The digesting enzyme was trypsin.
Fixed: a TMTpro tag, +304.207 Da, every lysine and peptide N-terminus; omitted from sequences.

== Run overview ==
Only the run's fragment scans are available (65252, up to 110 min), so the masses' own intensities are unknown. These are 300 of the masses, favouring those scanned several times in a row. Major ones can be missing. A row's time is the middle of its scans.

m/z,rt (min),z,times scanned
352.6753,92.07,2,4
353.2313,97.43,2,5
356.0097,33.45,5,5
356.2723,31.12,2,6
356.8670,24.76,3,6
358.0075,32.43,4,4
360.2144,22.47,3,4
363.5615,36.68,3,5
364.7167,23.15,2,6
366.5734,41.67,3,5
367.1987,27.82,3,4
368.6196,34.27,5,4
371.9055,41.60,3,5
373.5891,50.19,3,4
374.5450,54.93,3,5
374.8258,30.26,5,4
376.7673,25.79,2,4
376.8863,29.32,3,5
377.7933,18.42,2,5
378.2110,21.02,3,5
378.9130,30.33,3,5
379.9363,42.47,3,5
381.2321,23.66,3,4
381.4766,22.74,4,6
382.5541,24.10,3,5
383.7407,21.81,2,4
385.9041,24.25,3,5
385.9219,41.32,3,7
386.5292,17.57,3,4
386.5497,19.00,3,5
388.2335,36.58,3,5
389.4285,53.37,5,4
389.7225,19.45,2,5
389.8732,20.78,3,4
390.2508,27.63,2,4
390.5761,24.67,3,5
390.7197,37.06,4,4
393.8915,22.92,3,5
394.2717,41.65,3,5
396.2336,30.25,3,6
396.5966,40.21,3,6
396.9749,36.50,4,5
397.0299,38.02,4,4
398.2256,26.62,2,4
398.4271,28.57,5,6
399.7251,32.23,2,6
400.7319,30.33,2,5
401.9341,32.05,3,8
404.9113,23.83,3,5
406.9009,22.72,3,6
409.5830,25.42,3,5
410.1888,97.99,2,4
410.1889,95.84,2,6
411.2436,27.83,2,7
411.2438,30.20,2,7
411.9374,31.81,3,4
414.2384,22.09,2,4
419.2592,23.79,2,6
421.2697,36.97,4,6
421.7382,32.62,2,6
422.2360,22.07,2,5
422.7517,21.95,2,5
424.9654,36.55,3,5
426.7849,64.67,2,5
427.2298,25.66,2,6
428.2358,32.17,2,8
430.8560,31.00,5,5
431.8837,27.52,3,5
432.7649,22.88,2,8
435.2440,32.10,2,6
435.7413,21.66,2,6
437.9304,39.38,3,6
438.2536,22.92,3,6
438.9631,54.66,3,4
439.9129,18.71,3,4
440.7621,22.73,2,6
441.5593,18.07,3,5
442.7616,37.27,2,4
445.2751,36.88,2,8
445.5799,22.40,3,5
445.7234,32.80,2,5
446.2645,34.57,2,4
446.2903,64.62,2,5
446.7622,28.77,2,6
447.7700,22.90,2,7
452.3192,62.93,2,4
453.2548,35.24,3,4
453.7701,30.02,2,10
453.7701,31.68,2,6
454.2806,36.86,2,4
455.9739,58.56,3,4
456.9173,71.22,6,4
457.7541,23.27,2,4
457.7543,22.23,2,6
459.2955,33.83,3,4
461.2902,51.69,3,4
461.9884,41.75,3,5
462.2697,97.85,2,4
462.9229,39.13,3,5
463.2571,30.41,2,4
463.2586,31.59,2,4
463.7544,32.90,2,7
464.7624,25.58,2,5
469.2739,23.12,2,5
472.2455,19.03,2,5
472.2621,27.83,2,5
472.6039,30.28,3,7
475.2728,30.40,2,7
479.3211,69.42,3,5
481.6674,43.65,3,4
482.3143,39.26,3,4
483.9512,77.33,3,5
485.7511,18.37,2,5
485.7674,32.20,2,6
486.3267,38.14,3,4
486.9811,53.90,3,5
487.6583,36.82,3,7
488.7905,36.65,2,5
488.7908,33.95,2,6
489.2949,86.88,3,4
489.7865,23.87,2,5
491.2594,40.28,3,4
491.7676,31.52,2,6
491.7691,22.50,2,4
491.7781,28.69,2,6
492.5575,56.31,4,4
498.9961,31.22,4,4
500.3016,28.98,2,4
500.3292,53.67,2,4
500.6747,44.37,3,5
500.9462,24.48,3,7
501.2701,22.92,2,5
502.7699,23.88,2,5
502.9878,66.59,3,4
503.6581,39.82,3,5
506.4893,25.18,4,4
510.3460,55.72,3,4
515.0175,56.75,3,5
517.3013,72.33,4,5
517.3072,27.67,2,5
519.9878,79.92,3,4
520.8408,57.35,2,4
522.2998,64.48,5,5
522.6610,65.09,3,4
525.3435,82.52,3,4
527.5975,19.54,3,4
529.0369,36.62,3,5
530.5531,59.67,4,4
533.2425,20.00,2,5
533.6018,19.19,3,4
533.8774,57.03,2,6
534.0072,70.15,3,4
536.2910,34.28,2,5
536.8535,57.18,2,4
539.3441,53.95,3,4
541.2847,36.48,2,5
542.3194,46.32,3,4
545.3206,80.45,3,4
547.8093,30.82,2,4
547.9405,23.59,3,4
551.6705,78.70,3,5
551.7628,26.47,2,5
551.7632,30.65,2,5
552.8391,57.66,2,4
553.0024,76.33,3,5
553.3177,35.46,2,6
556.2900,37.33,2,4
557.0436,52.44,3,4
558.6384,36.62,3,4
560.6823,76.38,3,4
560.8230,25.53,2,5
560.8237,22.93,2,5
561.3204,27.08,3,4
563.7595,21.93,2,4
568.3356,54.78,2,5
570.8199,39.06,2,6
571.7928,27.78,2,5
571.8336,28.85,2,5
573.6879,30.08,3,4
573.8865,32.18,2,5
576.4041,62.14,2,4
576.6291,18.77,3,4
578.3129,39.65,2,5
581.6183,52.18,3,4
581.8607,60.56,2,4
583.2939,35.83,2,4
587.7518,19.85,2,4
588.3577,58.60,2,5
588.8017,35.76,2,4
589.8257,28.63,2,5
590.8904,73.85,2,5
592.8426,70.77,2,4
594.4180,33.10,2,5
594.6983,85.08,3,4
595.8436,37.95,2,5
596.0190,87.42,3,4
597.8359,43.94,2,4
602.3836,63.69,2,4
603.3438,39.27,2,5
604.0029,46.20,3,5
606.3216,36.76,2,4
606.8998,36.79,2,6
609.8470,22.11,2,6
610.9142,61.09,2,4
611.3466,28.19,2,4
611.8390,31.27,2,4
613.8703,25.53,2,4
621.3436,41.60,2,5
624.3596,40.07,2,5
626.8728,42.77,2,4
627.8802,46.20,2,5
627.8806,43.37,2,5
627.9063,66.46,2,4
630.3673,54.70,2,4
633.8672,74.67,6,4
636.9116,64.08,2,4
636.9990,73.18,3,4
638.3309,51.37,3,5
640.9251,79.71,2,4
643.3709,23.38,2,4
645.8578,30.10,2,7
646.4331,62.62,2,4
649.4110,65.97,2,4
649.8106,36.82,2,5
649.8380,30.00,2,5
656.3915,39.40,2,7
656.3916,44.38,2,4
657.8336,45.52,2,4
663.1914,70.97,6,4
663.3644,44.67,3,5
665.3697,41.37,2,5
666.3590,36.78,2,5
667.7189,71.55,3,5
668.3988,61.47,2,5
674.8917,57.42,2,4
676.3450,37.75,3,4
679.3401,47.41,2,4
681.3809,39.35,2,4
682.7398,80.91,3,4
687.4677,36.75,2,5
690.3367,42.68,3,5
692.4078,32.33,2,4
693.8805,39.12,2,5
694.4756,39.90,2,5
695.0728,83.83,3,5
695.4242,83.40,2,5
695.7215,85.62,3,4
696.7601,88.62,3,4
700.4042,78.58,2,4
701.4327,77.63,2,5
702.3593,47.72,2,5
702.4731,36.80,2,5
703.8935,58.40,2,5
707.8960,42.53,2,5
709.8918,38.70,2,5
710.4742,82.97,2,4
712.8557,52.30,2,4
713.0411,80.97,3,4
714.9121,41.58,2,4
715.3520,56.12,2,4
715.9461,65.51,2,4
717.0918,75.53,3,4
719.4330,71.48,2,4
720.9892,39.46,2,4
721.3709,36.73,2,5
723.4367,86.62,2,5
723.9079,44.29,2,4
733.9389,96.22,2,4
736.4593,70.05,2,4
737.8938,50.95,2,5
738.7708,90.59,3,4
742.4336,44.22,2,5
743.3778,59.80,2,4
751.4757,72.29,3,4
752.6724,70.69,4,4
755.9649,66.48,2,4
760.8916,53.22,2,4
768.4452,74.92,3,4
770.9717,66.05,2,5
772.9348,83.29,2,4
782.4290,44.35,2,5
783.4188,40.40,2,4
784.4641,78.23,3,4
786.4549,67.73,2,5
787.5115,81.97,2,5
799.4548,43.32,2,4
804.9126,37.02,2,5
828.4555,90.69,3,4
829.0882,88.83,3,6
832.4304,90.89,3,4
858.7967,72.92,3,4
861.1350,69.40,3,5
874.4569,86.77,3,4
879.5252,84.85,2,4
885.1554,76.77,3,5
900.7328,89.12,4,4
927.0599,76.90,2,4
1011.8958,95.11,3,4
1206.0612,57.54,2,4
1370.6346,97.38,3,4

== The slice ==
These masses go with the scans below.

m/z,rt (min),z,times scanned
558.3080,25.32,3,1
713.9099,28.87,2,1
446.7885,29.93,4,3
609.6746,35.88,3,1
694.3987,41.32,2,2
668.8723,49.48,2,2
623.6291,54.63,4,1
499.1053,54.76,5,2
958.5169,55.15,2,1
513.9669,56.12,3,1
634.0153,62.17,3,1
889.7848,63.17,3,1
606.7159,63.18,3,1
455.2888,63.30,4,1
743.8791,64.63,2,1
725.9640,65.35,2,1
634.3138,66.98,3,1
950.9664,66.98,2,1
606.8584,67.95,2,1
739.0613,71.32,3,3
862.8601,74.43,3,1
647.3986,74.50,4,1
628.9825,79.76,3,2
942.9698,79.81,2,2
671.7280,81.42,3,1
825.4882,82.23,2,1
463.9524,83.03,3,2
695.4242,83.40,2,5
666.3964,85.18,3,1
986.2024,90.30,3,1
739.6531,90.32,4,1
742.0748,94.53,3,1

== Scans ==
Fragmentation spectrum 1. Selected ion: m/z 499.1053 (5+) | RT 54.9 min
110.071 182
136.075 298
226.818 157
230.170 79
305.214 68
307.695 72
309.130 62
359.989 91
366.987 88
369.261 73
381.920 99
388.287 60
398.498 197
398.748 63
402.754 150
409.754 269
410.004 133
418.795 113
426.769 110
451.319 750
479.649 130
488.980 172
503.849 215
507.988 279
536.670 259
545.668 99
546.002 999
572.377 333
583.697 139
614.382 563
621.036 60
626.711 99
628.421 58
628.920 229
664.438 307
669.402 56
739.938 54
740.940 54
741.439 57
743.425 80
Marked peaks:
110.071 Imm-H
136.075 Imm-Y
305.214 intact tag
307.695 y(2)++
309.130 int(HGN)
369.261 b(1)++
381.920 b(5)+++
418.795 b(2)++
451.319 y(1)+
488.980 b(8)+++
503.849 b(4)++
507.988 b(9)+++
546.002 b(10)+++
572.377 b(5)++
583.697 b(11)+++
614.382 y(2)+
626.711 b(12)+++
628.920 b(6)++
664.438 b(7)++
743.425 y(3)+
Likeliest peptide: KVIGHLAHGNLEYK
ID confidence: high

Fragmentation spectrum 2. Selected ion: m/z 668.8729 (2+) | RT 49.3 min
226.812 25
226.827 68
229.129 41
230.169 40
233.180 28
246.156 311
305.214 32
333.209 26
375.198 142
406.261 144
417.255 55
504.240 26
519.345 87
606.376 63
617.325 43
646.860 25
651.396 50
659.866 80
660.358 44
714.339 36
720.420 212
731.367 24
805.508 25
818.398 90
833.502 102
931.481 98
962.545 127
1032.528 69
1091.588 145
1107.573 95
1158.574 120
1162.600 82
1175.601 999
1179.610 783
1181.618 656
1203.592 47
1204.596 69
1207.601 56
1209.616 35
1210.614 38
Marked peaks:
229.129 y(2)-NH3+
246.156 y(2)+
305.214 intact tag
375.198 y(3)+
406.261 b(1)+
504.240 y(4)+
519.345 b(2)+
606.376 b(3)+
617.325 y(5)+
659.866 p-H2O++
660.358 p-NH3++
714.339 y(6)-NH3+
720.420 b(4)+
731.367 y(6)+
805.508 a(5)+
818.398 y(7)+
833.502 b(5)+
931.481 y(8)+
962.545 b(6)+
1091.588 b(7)+
Likeliest peptide: TISNLEEAR
ID confidence: high

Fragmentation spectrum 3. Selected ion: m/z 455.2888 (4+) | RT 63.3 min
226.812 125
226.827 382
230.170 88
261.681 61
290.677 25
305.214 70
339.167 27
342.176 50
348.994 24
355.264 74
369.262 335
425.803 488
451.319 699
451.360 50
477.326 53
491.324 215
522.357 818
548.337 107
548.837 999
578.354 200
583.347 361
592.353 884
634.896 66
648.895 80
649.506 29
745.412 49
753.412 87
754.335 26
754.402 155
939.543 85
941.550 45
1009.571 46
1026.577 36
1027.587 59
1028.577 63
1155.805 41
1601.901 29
Marked peaks:
261.681 y(2)++
305.214 intact tag
369.262 b(1)++
425.803 b(2)++
451.319 y(1)+
491.324 b(3)++
522.357 y(2)+
548.837 b(4)++
583.347 b(5)-H2O++
592.353 b(5)++
648.895 b(6)++
Likeliest peptide: KLMDSIAK
ID confidence: high

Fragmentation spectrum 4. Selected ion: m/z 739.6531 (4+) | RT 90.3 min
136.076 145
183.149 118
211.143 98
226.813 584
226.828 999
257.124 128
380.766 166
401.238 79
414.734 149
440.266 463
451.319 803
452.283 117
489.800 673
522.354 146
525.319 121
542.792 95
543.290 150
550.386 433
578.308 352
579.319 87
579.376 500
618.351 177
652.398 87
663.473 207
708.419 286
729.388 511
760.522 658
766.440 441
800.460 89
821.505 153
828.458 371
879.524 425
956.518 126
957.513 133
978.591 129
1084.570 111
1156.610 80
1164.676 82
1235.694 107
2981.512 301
Marked peaks:
136.076 Imm-Y
380.766 y(4)++
451.319 y(1)+
452.283 b(1)+
550.386 y(2)+
663.473 y(3)+
729.388 b(4)+
760.522 y(4)+
800.460 a(5)+
828.458 b(5)+
956.518 b(6)+
957.513 b(6)+ 13C
1084.570 b(7)+
Likeliest peptide: FYGGVQQAMYQTELQFPLVK
ID confidence: fairly high
Likely also present: LFSNLVADAYLEGAK (3+, m/z 740.42): y(2)+ 522.354, y(3)+ 579.376, b(3)+ 652.398, y(4)+ 708.419, b(4)+ 766.440, y(5)+ 821.505, b(5)+ 879.524, b(6)+ 978.591, b(9)+ 1235.694

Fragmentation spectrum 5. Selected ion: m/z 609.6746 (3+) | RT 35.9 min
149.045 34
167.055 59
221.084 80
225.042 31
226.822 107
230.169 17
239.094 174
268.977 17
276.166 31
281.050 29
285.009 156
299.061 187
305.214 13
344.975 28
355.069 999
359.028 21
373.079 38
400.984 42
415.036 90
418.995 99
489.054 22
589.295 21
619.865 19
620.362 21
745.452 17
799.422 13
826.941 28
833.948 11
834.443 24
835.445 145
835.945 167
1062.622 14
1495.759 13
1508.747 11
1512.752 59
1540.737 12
Marked peaks:
276.166 y(2)+
305.214 intact tag
589.295 y(5)+
619.865 b(6)++
620.362 b(3)+
826.941 b(10)++
Likeliest peptide: VSQ[+0.9840]EGKPSETR
ID confidence: low

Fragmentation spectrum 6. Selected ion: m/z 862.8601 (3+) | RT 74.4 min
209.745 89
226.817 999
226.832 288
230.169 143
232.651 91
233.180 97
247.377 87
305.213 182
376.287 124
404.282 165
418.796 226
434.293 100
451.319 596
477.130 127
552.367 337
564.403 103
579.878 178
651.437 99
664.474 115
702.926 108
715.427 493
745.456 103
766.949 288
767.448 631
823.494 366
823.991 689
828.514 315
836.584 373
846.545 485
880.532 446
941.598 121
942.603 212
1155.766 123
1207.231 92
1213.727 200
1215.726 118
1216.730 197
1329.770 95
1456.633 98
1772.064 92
Marked peaks:
305.213 intact tag
376.287 a(1)+
404.282 b(1)+
418.796 b(2)++
434.293 y(1)-NH3+
451.319 y(1)+
552.367 y(2)+
579.878 b(5)++
715.427 y(3)+
766.949 b(9)++
823.494 b(10)++
823.991 b(10)++ 13C
828.514 y(4)+
836.584 b(2)+
941.598 y(5)+
Likeliest peptide: VKPPQSGTELLLYTK
ID confidence: high

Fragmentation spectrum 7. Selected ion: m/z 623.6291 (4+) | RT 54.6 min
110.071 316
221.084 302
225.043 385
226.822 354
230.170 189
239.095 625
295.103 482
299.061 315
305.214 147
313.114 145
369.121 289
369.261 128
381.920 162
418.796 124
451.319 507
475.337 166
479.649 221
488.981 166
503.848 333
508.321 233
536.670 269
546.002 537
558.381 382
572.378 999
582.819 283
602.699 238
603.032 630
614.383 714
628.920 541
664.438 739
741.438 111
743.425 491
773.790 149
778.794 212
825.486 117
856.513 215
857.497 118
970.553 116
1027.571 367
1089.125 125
The same neutral mass as scan 1, in a different charge state and at about the same time. Recurring here: that scan's b(5)+++, b(6)++, b(7)++, b(8)+++, b(10)+++, y(1)+, y(2)+ and y(3)+.
Marked peaks:
110.071 Imm-H
305.214 intact tag
369.261 b(1)++
381.920 b(5)+++
418.796 b(2)++
451.319 y(1)+
475.337 b(3)++
488.981 b(8)+++
503.848 b(4)++
546.002 b(10)+++
572.378 b(5)++
582.819 y(7)++
614.383 y(2)+
628.920 b(6)++
664.438 b(7)++
743.425 y(3)+
856.513 y(4)+
970.553 y(5)+
1027.571 y(6)+
Likeliest peptide: KVIGHLAHGNLEYK
ID confidence: high

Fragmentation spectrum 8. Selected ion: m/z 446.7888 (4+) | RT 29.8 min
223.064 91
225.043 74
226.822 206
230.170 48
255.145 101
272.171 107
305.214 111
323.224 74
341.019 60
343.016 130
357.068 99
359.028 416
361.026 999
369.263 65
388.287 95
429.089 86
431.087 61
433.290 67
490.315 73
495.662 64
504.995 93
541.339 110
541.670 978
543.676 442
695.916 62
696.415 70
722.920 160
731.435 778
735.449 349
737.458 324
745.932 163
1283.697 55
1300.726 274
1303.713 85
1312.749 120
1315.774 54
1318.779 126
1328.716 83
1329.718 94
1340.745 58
Marked peaks:
255.145 y(2)-NH3+
272.171 y(2)+
305.214 intact tag
369.263 b(1)++
433.290 b(2)++
490.315 b(3)++
504.995 b(5)+++
Likeliest peptide: KQNTKPR
ID confidence: low

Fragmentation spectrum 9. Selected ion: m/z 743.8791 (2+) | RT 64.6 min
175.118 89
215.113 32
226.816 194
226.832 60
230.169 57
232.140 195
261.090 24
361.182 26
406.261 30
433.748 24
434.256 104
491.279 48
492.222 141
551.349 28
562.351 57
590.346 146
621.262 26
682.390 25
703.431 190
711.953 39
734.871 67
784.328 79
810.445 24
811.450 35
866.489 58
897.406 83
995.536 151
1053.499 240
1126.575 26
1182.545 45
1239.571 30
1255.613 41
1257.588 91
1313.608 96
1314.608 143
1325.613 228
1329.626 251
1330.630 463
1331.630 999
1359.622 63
Marked peaks:
175.118 y(1)+
215.113 y(2)-NH3+
232.140 y(2)+
361.182 y(3)+
406.261 a(1)+
434.256 b(1)+
491.279 b(2)+
492.222 y(4)+
562.351 a(3)+
590.346 b(3)+
621.262 y(5)+
703.431 b(4)+
734.871 p-H2O++
784.328 y(6)+
866.489 b(5)+
897.406 y(7)+
995.536 b(6)+
1053.499 y(9)+
1126.575 b(7)+
1255.613 b(8)+
Likeliest peptide: EGVLYEMEGR
ID confidence: high

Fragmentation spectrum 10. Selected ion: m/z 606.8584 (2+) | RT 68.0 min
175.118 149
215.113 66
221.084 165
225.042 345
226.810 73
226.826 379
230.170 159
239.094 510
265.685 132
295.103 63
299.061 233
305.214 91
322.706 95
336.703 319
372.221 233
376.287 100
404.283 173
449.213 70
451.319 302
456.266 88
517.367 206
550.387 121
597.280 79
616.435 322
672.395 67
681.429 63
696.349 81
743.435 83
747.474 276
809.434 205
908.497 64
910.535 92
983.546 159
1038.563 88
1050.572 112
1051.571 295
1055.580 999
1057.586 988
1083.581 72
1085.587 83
Marked peaks:
175.118 y(1)+
215.113 y(2)-NH3+
305.214 intact tag
376.287 a(1)+
404.283 b(1)+
449.213 y(4)-NH3+
517.367 b(2)+
597.280 y(5)+
616.435 b(3)+
696.349 y(6)+
747.474 b(4)+
809.434 y(7)+
910.535 b(5)+
Likeliest peptide: VLVMYAGR
ID confidence: high

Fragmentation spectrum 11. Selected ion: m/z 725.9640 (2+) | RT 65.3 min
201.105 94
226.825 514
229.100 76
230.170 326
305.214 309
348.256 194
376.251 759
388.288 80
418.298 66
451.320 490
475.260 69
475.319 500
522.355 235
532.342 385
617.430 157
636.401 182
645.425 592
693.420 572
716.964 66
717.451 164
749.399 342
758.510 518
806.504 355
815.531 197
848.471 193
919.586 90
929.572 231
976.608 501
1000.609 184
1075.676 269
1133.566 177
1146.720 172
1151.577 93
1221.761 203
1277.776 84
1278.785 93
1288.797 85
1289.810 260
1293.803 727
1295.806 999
Marked peaks:
305.214 intact tag
348.256 a(1)+
376.251 b(1)+
451.320 y(1)+
475.319 b(2)+
522.355 y(2)+
532.342 b(3)+
617.430 a(4)+
636.401 y(3)+
645.425 b(4)+
693.420 y(4)+
716.964 p-H2O++
717.451 p-NH3++
758.510 b(5)+
806.504 y(5)+
815.531 b(6)+
919.586 y(6)+
929.572 b(7)+
976.608 y(7)+
1000.609 b(8)+
1075.676 y(8)+
Likeliest peptide: AVGLLGNAK
ID confidence: high

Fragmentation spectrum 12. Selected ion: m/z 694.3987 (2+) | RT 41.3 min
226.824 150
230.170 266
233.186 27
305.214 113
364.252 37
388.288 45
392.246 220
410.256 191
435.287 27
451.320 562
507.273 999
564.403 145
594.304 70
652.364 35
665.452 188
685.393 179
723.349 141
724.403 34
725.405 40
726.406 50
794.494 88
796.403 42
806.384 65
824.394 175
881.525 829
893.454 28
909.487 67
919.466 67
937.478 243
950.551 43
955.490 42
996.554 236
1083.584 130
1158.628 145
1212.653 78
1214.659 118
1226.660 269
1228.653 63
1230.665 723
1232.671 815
Marked peaks:
305.214 intact tag
364.252 a(1)+
392.246 b(1)+
451.320 y(1)+
507.273 b(2)+
564.403 y(2)+
594.304 b(3)+
665.452 y(3)+
685.393 p-H2O++
723.349 b(4)+
794.494 y(4)+
796.403 a(5)+
806.384 b(5)-H2O+
824.394 b(5)+
881.525 y(5)+
909.487 a(6)+
919.466 b(6)-H2O+
937.478 b(6)+
996.554 y(6)+
Likeliest peptide: SN[+0.9840]SETIK
ID confidence: high

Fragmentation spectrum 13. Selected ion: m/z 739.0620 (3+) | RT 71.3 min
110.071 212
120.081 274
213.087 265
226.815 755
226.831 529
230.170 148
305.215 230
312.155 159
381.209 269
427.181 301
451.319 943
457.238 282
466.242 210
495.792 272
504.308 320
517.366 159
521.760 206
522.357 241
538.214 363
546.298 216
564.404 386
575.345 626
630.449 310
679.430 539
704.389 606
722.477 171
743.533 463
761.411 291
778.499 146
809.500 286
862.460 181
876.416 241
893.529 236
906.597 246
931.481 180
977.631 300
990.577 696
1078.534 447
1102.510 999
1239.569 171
Marked peaks:
120.081 Imm-F
213.087 int(PD)
305.215 intact tag
312.155 int(PDV)
427.181 int(PDVD)
451.319 y(1)+
495.792 y(6)++
504.308 b(3)+
564.404 y(2)+
575.345 b(4)+
679.430 y(3)+
704.389 b(5)+
761.411 b(6)+
778.499 y(4)+
862.460 b(7)+
893.529 y(5)+
931.481 b(8)-H2O+
990.577 y(6)+
1078.534 b(9)+
Likeliest peptide: GAAAEGTSEFPDVDLK
ID confidence: high

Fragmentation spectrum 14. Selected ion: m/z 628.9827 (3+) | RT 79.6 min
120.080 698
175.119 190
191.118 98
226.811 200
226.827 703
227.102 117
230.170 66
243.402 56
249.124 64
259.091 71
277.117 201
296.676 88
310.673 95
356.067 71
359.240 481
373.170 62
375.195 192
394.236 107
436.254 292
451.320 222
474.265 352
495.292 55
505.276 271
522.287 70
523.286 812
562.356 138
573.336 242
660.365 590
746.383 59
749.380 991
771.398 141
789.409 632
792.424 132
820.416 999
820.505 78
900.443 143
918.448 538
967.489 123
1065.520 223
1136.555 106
Marked peaks:
120.080 Imm-F
175.119 y(1)+
227.102 int(PE)
249.124 int(FE-CO)
259.091 int(EE)
277.117 int(FE)
359.240 y(3)+
373.170 int(SVDA)
436.254 b(1)+
474.265 y(4)+
495.292 a(2)+
505.276 b(2)-H2O+
523.286 b(2)+
573.336 y(5)+
660.365 y(6)+
749.380 b(4)+
771.398 y(7)-H2O+
789.409 y(7)+
792.424 a(5)+
820.416 b(5)+
900.443 y(8)-H2O+
918.448 y(8)+
967.489 b(6)+
1065.520 y(9)+
1136.555 y(10)+
Likeliest peptide: MSPEAFEESVDAIR
ID confidence: high

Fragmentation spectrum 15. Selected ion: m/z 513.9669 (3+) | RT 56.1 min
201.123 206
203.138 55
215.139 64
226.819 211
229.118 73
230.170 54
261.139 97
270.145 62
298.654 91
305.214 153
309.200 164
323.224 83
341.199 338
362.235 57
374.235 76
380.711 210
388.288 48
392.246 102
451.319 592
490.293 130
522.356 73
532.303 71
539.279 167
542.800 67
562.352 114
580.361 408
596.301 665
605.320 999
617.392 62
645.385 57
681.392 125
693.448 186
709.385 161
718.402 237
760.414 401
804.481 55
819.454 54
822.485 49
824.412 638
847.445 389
Marked peaks:
201.123 int(DL-CO)
229.118 int(DL)
305.214 intact tag
362.235 b(1)+
451.319 y(1)+
490.293 b(2)+
562.352 y(2)-H2O+
580.361 y(2)+
605.320 b(3)+
693.448 y(3)+
718.402 b(4)+
804.481 y(4)-H2O+
819.454 a(5)+
822.485 y(4)+
847.445 b(5)+
Likeliest peptide: GQDLELEK
ID confidence: high

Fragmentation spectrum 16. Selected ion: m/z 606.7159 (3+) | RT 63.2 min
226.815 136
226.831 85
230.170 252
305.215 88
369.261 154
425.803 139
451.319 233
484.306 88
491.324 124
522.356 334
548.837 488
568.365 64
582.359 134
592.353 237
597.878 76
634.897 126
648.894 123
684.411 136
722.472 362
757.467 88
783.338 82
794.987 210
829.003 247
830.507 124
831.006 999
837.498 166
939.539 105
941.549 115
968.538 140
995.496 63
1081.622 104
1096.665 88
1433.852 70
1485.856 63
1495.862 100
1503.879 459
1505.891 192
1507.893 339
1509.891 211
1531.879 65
Same neutral mass as scan 3, at another charge and at about the same time. Shared peaks include that scan's b(1)++, b(2)++, b(3)++, b(4)++, b(5)++, b(6)++, y(1)+ and y(2)+.
Marked peaks:
305.215 intact tag
369.261 b(1)++
425.803 b(2)++
451.319 y(1)+
491.324 b(3)++
522.356 y(2)+
548.837 b(4)++
592.353 b(5)++
648.894 b(6)++
684.411 b(7)++
722.472 y(4)+
837.498 y(5)+
968.538 y(6)+
1081.622 y(7)+
1096.665 b(4)+
Likeliest peptide: KLMDSIAK
ID confidence: high

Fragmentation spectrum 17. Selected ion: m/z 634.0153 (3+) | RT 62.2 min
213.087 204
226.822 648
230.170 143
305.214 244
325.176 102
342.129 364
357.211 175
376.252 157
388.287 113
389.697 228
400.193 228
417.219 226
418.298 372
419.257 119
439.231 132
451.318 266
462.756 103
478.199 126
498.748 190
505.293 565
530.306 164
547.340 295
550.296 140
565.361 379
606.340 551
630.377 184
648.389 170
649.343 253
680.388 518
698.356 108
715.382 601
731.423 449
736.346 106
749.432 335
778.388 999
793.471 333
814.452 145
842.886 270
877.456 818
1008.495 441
Marked peaks:
305.214 intact tag
451.318 y(1)+
565.361 y(2)+
649.343 b(3)+
680.388 y(3)+
778.388 b(4)+
793.471 y(4)+
877.456 b(5)+
1008.495 b(6)+
Likeliest peptide: TNEEVMVIDNK
ID confidence: high

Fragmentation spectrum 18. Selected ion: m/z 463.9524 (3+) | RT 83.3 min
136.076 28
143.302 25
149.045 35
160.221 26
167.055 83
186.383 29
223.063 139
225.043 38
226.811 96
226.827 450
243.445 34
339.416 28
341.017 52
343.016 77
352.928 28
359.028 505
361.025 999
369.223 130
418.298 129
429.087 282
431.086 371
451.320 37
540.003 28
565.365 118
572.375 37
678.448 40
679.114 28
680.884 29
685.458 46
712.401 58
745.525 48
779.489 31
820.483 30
Marked peaks:
369.223 y(3)+
418.298 b(1)+
565.365 b(2)+
678.448 b(3)+
712.401 y(6)+
779.489 b(4)+
Likeliest peptide: LFLTEIPPR
ID confidence: fairly high

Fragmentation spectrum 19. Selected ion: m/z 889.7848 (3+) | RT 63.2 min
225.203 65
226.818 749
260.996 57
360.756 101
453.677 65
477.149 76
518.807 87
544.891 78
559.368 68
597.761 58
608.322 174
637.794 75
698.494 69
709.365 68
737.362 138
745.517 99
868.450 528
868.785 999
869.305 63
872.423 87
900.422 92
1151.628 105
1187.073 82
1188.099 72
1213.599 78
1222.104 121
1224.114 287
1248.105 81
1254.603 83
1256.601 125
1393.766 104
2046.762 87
Marked peaks:
360.756 y(3)++
518.807 y(6)++
608.322 b(3)+
709.365 a(4)+
737.362 b(4)+
868.450 p-CH4SO+++
868.785 p-CH4SO+++ 13C
900.422 b(5)+
1151.628 y(7)+
1393.766 y(9)+
Likeliest peptide: TSDEYM[+15.9949]QVLEDNSDKLR
ID confidence: fairly high

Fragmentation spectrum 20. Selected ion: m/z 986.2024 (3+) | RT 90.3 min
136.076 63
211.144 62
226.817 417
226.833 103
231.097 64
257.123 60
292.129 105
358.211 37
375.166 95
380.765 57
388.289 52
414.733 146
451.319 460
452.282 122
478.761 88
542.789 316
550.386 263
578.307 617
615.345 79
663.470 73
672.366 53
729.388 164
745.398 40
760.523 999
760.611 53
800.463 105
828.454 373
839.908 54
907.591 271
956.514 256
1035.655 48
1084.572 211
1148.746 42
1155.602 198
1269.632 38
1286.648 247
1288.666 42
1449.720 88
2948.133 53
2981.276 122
Marked peaks:
136.076 Imm-Y
211.144 int(PL)
231.097 int(TE)
257.123 int(QQ)
292.129 int(YQ)
358.211 int(FPL)
380.765 y(4)++
451.319 y(1)+
452.282 b(1)+
550.386 y(2)+
615.345 b(2)+
663.470 y(3)+
672.366 b(3)+
729.388 b(4)+
760.523 y(4)+
800.463 a(5)+
828.454 b(5)+
907.591 y(5)+
956.514 b(6)+
1035.655 y(6)+
1084.572 b(7)+
1155.602 b(8)+
1269.632 b(9)-NH3+
1286.648 b(9)+
1449.720 b(10)+
Likeliest peptide: FYGGVQQAMYQTELQFPLVK with an M+1 precursor
ID confidence: high

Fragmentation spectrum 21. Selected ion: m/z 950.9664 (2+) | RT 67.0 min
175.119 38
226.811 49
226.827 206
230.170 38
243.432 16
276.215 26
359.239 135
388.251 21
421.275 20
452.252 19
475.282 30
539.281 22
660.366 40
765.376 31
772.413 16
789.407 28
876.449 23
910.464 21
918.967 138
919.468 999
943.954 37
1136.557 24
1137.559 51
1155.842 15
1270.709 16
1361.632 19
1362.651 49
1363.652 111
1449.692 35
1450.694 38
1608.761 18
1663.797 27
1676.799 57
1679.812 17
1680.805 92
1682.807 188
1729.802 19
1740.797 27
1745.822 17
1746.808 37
Relative to scan 14, the neutral mass is about 15.99 Da heavier. Recurring here: scan 14's y(1)+, y(3)+, y(6)+, y(7)+ and y(10)+. Moved by the same mass: scan 14's b(1)+ to 452.252, b(2)+ to 539.281, b(4)+ to 765.376.
Marked peaks:
175.119 y(1)+
359.239 y(3)+
452.252 b(1)+
475.282 b(2)-CH4SO+
539.281 b(2)+
660.366 y(6)+
765.376 b(4)+
772.413 b(5)-CH4SO+
789.407 y(7)+
918.967 p-CH4SO++
1136.557 y(10)+
1362.651 y(12)+
1449.692 y(13)+
1450.694 y(13)+ 13C
Likeliest peptide: M[+15.9949]SPEAFEESVDAIR
ID confidence: fairly high

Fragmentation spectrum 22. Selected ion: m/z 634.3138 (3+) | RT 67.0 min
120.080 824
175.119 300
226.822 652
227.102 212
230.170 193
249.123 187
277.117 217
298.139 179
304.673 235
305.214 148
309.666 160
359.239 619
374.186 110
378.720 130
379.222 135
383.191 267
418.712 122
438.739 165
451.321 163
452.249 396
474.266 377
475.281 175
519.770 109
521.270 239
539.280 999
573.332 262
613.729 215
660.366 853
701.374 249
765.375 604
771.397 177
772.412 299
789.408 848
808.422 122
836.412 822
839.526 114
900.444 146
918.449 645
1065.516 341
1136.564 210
Same neutral mass as scan 21, at another charge and at about the same time. Recurring here: scan 21's b(1)+, b(2)+, b(4)+, y(1)+, y(3)+, y(6)+, y(7)+ and y(10)+.
Marked peaks:
120.080 Imm-F
175.119 y(1)+
227.102 int(PE)
249.123 int(FE-CO)
277.117 int(FE)
298.139 int(PEA)
305.214 intact tag
359.239 y(3)+
452.249 b(1)+
474.266 y(4)+
475.281 b(2)-CH4SO+
521.270 b(2)-H2O+
539.280 b(2)+
573.332 y(5)+
660.366 y(6)+
701.374 b(4)-CH4SO+
765.375 b(4)+
771.397 y(7)-H2O+
772.412 b(5)-CH4SO+
789.408 y(7)+
808.422 a(5)+
836.412 b(5)+
900.444 y(8)-H2O+
918.449 y(8)+
1065.516 y(9)+
1136.564 y(10)+
Likeliest peptide: M[+15.9949]SPEAFEESVDAIR
ID confidence: high

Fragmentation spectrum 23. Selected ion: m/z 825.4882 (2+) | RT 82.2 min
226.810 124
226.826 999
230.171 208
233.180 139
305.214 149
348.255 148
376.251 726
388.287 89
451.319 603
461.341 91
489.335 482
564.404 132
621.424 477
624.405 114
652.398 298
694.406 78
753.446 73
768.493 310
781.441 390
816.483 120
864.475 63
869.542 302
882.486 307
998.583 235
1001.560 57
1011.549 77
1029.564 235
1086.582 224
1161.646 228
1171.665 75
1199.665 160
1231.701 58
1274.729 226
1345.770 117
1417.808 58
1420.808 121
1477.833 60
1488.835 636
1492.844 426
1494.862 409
Marked peaks:
305.214 intact tag
348.255 a(1)+
376.251 b(1)+
451.319 y(1)+
461.341 a(2)+
489.335 b(2)+
564.404 y(2)+
621.424 y(3)+
624.405 a(3)+
652.398 b(3)+
753.446 a(4)+
768.493 y(4)+
781.441 b(4)+
816.483 p-H2O++
864.475 b(5)-H2O+
869.542 y(5)+
882.486 b(5)+
998.583 y(6)+
1001.560 a(6)+
1011.549 b(6)-H2O+
1029.564 b(6)+
1086.582 b(7)+
1161.646 y(7)+
1171.665 a(8)+
1199.665 b(8)+
1274.729 y(8)+
Likeliest peptide: ALYETFGLK
ID confidence: high

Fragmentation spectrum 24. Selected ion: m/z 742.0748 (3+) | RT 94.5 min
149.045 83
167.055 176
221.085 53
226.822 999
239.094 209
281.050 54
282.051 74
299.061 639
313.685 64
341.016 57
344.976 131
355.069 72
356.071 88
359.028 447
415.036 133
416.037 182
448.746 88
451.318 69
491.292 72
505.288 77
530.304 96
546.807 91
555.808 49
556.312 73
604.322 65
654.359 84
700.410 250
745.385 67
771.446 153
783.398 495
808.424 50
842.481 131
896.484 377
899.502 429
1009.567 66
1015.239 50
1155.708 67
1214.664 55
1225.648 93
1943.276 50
Marked peaks:
313.685 y(5)-NH3++
491.292 b(1)+
530.304 y(4)+
654.359 b(2)+
700.410 y(6)+
771.446 y(7)+
783.398 b(3)+
842.481 y(8)+
896.484 b(4)+
899.502 y(9)+
1009.567 b(5)+
1225.648 b(7)+
Likeliest peptide: WYELLTDVGAAGLNQLR with an M+1 precursor
ID confidence: high

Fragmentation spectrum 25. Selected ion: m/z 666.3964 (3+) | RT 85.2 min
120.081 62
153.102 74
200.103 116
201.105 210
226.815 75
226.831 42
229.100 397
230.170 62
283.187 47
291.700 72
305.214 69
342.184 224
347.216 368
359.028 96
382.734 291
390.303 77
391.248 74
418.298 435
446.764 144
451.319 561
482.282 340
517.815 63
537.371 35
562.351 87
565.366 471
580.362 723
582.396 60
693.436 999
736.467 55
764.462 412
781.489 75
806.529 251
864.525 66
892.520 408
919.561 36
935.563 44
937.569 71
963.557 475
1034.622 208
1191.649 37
Marked peaks:
120.081 Imm-F
200.103 int(QA)
201.105 int(PM-CO)
229.100 int(PM)
305.214 intact tag
342.184 int(PMI)
390.303 a(1)+
418.298 b(1)+
451.319 y(1)+
517.815 y(6)++
537.371 a(2)+
562.351 y(2)-H2O+
565.366 b(2)+
580.362 y(2)+
736.467 a(4)+
764.462 b(4)+
806.529 y(4)+
864.525 a(5)+
892.520 b(5)+
919.561 y(5)-H2O+
935.563 a(6)+
937.569 y(5)+
963.557 b(6)+
1034.622 y(6)+
1191.649 b(8)+
Likeliest peptide: LFQAQAPMILEK
ID confidence: high

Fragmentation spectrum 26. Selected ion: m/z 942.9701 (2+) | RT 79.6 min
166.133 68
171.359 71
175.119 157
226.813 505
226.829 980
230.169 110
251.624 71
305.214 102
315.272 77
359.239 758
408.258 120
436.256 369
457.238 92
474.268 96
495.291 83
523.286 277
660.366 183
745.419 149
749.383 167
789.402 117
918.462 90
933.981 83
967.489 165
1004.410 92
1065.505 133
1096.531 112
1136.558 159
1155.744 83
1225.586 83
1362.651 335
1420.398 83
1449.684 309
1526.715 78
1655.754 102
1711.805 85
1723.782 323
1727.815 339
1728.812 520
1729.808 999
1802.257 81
The same neutral mass as scan 14, at another charge and at about the same time. Recurring here: that scan's b(6)+, y(1)+, y(3)+, y(4)+, y(6)+, y(7)+, y(8)+ and y(10)+.
Marked peaks:
175.119 y(1)+
305.214 intact tag
359.239 y(3)+
408.258 a(1)+
436.256 b(1)+
457.238 y(4)-NH3+
474.268 y(4)+
495.291 a(2)+
523.286 b(2)+
660.366 y(6)+
749.383 b(4)+
789.402 y(7)+
918.462 y(8)+
967.489 b(6)+
1096.531 b(7)+
1136.558 y(10)+
1225.586 b(8)+
1362.651 y(12)+
1449.684 y(13)+
1526.715 b(11)+
Likeliest peptide: MSPEAFEESVDAIR
ID confidence: high

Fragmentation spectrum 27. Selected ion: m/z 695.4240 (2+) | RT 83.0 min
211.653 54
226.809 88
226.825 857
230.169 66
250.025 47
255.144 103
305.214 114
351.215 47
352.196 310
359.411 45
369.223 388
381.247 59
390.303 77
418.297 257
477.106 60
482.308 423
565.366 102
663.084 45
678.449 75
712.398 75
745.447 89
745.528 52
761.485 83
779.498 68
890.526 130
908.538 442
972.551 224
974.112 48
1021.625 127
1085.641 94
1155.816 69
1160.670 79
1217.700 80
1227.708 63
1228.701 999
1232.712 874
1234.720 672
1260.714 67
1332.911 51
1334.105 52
Same neutral mass as scan 18, in a different charge state and at about the same time. Shared peaks include scan 18's b(1)+, b(2)+, b(3)+, b(4)+, y(3)+ and y(6)+.
Marked peaks:
255.144 y(2)-NH3+
305.214 intact tag
351.215 y(3)-H2O+
352.196 y(3)-NH3+
369.223 y(3)+
390.303 a(1)+
418.297 b(1)+
482.308 y(4)+
565.366 b(2)+
678.449 b(3)+
712.398 y(6)+
761.485 b(4)-H2O+
779.498 b(4)+
890.526 b(5)-H2O+
908.538 b(5)+
972.551 y(8)+
1021.625 b(6)+
Likeliest peptide: LFLTEIPPR
ID confidence: high

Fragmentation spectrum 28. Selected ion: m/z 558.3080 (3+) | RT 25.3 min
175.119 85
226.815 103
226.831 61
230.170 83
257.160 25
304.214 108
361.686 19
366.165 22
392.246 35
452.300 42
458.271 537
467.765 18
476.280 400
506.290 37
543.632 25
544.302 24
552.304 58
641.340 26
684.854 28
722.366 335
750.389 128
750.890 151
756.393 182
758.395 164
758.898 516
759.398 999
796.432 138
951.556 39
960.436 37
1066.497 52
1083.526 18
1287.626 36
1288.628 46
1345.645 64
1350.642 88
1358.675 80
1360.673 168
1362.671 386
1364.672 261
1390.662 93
Marked peaks:
175.119 y(1)+
304.214 y(2)++
392.246 b(1)+
467.765 y(6)-NH3++
476.280 y(6)++
506.290 b(2)+
552.304 p-H2O+++
641.340 y(9)++
722.366 b(4)+
951.556 y(6)+
1066.497 b(8)+
Likeliest peptide: SNTDASGEKR
ID confidence: high

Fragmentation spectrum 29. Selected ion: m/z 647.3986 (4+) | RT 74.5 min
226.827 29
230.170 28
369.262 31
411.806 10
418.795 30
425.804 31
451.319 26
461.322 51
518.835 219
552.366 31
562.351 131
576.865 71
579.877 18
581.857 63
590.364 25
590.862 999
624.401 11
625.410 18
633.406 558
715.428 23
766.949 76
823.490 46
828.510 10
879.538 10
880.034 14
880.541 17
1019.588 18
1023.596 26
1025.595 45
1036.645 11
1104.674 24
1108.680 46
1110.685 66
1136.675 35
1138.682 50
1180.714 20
Same neutral mass as scan 6, at another charge and at about the same time. The peaks in common include that scan's b(2)++, b(5)++, b(9)++, b(10)++, y(1)+, y(2)+, y(3)+ and y(4)+.
Marked peaks:
418.795 b(2)++
451.319 y(1)+
518.835 y(6)-H2O++
552.366 y(2)+
579.877 b(5)++
715.428 y(3)+
766.949 b(9)++
823.490 b(10)++
828.510 y(4)+
880.034 b(11)++
880.541 b(11)++ 13C
Likeliest peptide: VKPPQSGTELLLYTK
ID confidence: high

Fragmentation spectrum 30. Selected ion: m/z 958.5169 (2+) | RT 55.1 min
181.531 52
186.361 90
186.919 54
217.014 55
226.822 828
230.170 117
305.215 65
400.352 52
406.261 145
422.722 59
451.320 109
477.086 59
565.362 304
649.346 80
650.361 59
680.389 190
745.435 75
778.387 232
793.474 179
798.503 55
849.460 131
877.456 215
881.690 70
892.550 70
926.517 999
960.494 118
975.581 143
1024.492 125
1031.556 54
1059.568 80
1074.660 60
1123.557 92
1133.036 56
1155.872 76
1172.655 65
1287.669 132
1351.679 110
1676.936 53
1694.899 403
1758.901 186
Compared with scan 17, this peptide measures about 16.00 Da heavier. Recurring here: that scan's b(3)+, b(4)+, b(5)+, y(1)+, y(2)+, y(3)+ and y(4)+. Moved by the same mass: that scan's b(6)+ to 1024.492.
Marked peaks:
305.215 intact tag
406.261 b(1)+
451.320 y(1)+
565.362 y(2)+
649.346 b(3)+
680.389 y(3)+
778.387 b(4)+
793.474 y(4)+
849.460 a(5)+
877.456 b(5)+
892.550 y(5)+
926.517 p-CH4SO++
960.494 b(6)-CH4SO+
975.581 y(6)-CH4SO+
1024.492 b(6)+
1059.568 b(7)-CH4SO+
1123.557 b(7)+
1287.669 b(9)-CH4SO+
1351.679 b(9)+
Likeliest peptide: TNEEVM[+15.9949]VIDNK
ID confidence: high

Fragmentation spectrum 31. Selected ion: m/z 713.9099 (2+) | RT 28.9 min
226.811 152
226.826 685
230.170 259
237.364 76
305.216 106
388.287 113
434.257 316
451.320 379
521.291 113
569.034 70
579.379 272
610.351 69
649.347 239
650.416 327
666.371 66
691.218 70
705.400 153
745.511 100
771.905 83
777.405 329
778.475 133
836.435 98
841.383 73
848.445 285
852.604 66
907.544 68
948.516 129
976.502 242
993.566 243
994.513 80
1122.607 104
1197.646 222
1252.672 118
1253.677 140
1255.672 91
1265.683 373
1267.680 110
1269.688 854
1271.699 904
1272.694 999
Marked peaks:
305.216 intact tag
434.257 b(1)+
451.320 y(1)+
521.291 b(2)+
579.379 y(2)+
649.347 b(3)+
650.416 y(3)+
705.400 p-NH3++
777.405 b(4)+
778.475 y(4)+
848.445 b(5)+
976.502 b(6)+
993.566 y(6)+
Likeliest peptide: ESQQAQK
ID confidence: high

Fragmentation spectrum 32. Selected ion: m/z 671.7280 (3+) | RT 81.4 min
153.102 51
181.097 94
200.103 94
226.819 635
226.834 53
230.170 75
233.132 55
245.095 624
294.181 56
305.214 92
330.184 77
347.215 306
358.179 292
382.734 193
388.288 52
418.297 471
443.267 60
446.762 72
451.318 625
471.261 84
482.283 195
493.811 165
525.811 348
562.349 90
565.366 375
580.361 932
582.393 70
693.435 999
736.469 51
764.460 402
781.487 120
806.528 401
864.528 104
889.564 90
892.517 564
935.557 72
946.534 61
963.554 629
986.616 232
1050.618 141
Against scan 25, this peptide measures about 15.99 Da heavier. Recurring here: scan 25's b(1)+, b(2)+, b(4)+, b(5)+, b(6)+, y(1)+, y(2)+ and y(4)+. Shifted by that mass, divided by the ion's charge: scan 25's y(6)+ to 1050.618, y(6)++ to 525.811.
Marked peaks:
200.103 int(QA)
245.095 int(PM[+15.9949])
305.214 intact tag
358.179 int(PM[+15.9949]I)
418.297 b(1)+
451.318 y(1)+
471.261 int(PM[+15.9949]IL)
493.811 y(6)-CH4SO++
525.811 y(6)++
562.349 y(2)-H2O+
565.366 b(2)+
580.361 y(2)+
736.469 a(4)+
764.460 b(4)+
806.528 y(4)+
864.528 a(5)+
889.564 y(5)-CH4SO+
892.517 b(5)+
935.557 y(5)-H2O+
946.534 b(6)-NH3+
963.554 b(6)+
986.616 y(6)-CH4SO+
1050.618 y(6)+
Likeliest peptide: LFQAQAPM[+15.9949]ILEK
ID confidence: high

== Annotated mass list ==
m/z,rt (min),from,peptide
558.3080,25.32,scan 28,SNTDASGEKR
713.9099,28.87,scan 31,ESQQAQK
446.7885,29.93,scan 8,KQNTKPR (uncertain)
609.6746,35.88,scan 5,VSQ[+0.9840]EGKPSETR (uncertain)
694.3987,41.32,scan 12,SN[+0.9840]SETIK
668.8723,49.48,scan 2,TISNLEEAR
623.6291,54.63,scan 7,KVIGHLAHGNLEYK
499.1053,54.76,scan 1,KVIGHLAHGNLEYK
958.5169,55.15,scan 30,TNEEVM[+15.9949]VIDNK
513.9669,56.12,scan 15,GQDLELEK
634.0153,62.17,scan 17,TNEEVMVIDNK
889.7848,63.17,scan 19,TSDEYM[+15.9949]QVLEDNSDKLR
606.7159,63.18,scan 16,KLMDSIAK
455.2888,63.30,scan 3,KLMDSIAK
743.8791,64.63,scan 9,EGVLYEMEGR
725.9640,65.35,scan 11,AVGLLGNAK
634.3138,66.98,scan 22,M[+15.9949]SPEAFEESVDAIR
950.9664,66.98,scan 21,M[+15.9949]SPEAFEESVDAIR
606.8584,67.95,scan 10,VLVMYAGR
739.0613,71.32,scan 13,GAAAEGTSEFPDVDLK
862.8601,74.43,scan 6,VKPPQSGTELLLYTK
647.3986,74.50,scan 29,VKPPQSGTELLLYTK
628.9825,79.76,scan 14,MSPEAFEESVDAIR
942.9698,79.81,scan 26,MSPEAFEESVDAIR
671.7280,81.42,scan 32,LFQAQAPM[+15.9949]ILEK
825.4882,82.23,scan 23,ALYETFGLK
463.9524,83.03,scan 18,LFLTEIPPR
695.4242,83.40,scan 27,LFLTEIPPR
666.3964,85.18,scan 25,LFQAQAPMILEK
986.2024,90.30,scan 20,FYGGVQQAMYQTELQFPLVK with an M+1 precursor
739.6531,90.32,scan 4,FYGGVQQAMYQTELQFPLVK
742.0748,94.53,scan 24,WYELLTDVGAAGLNQLR with an M+1 precursor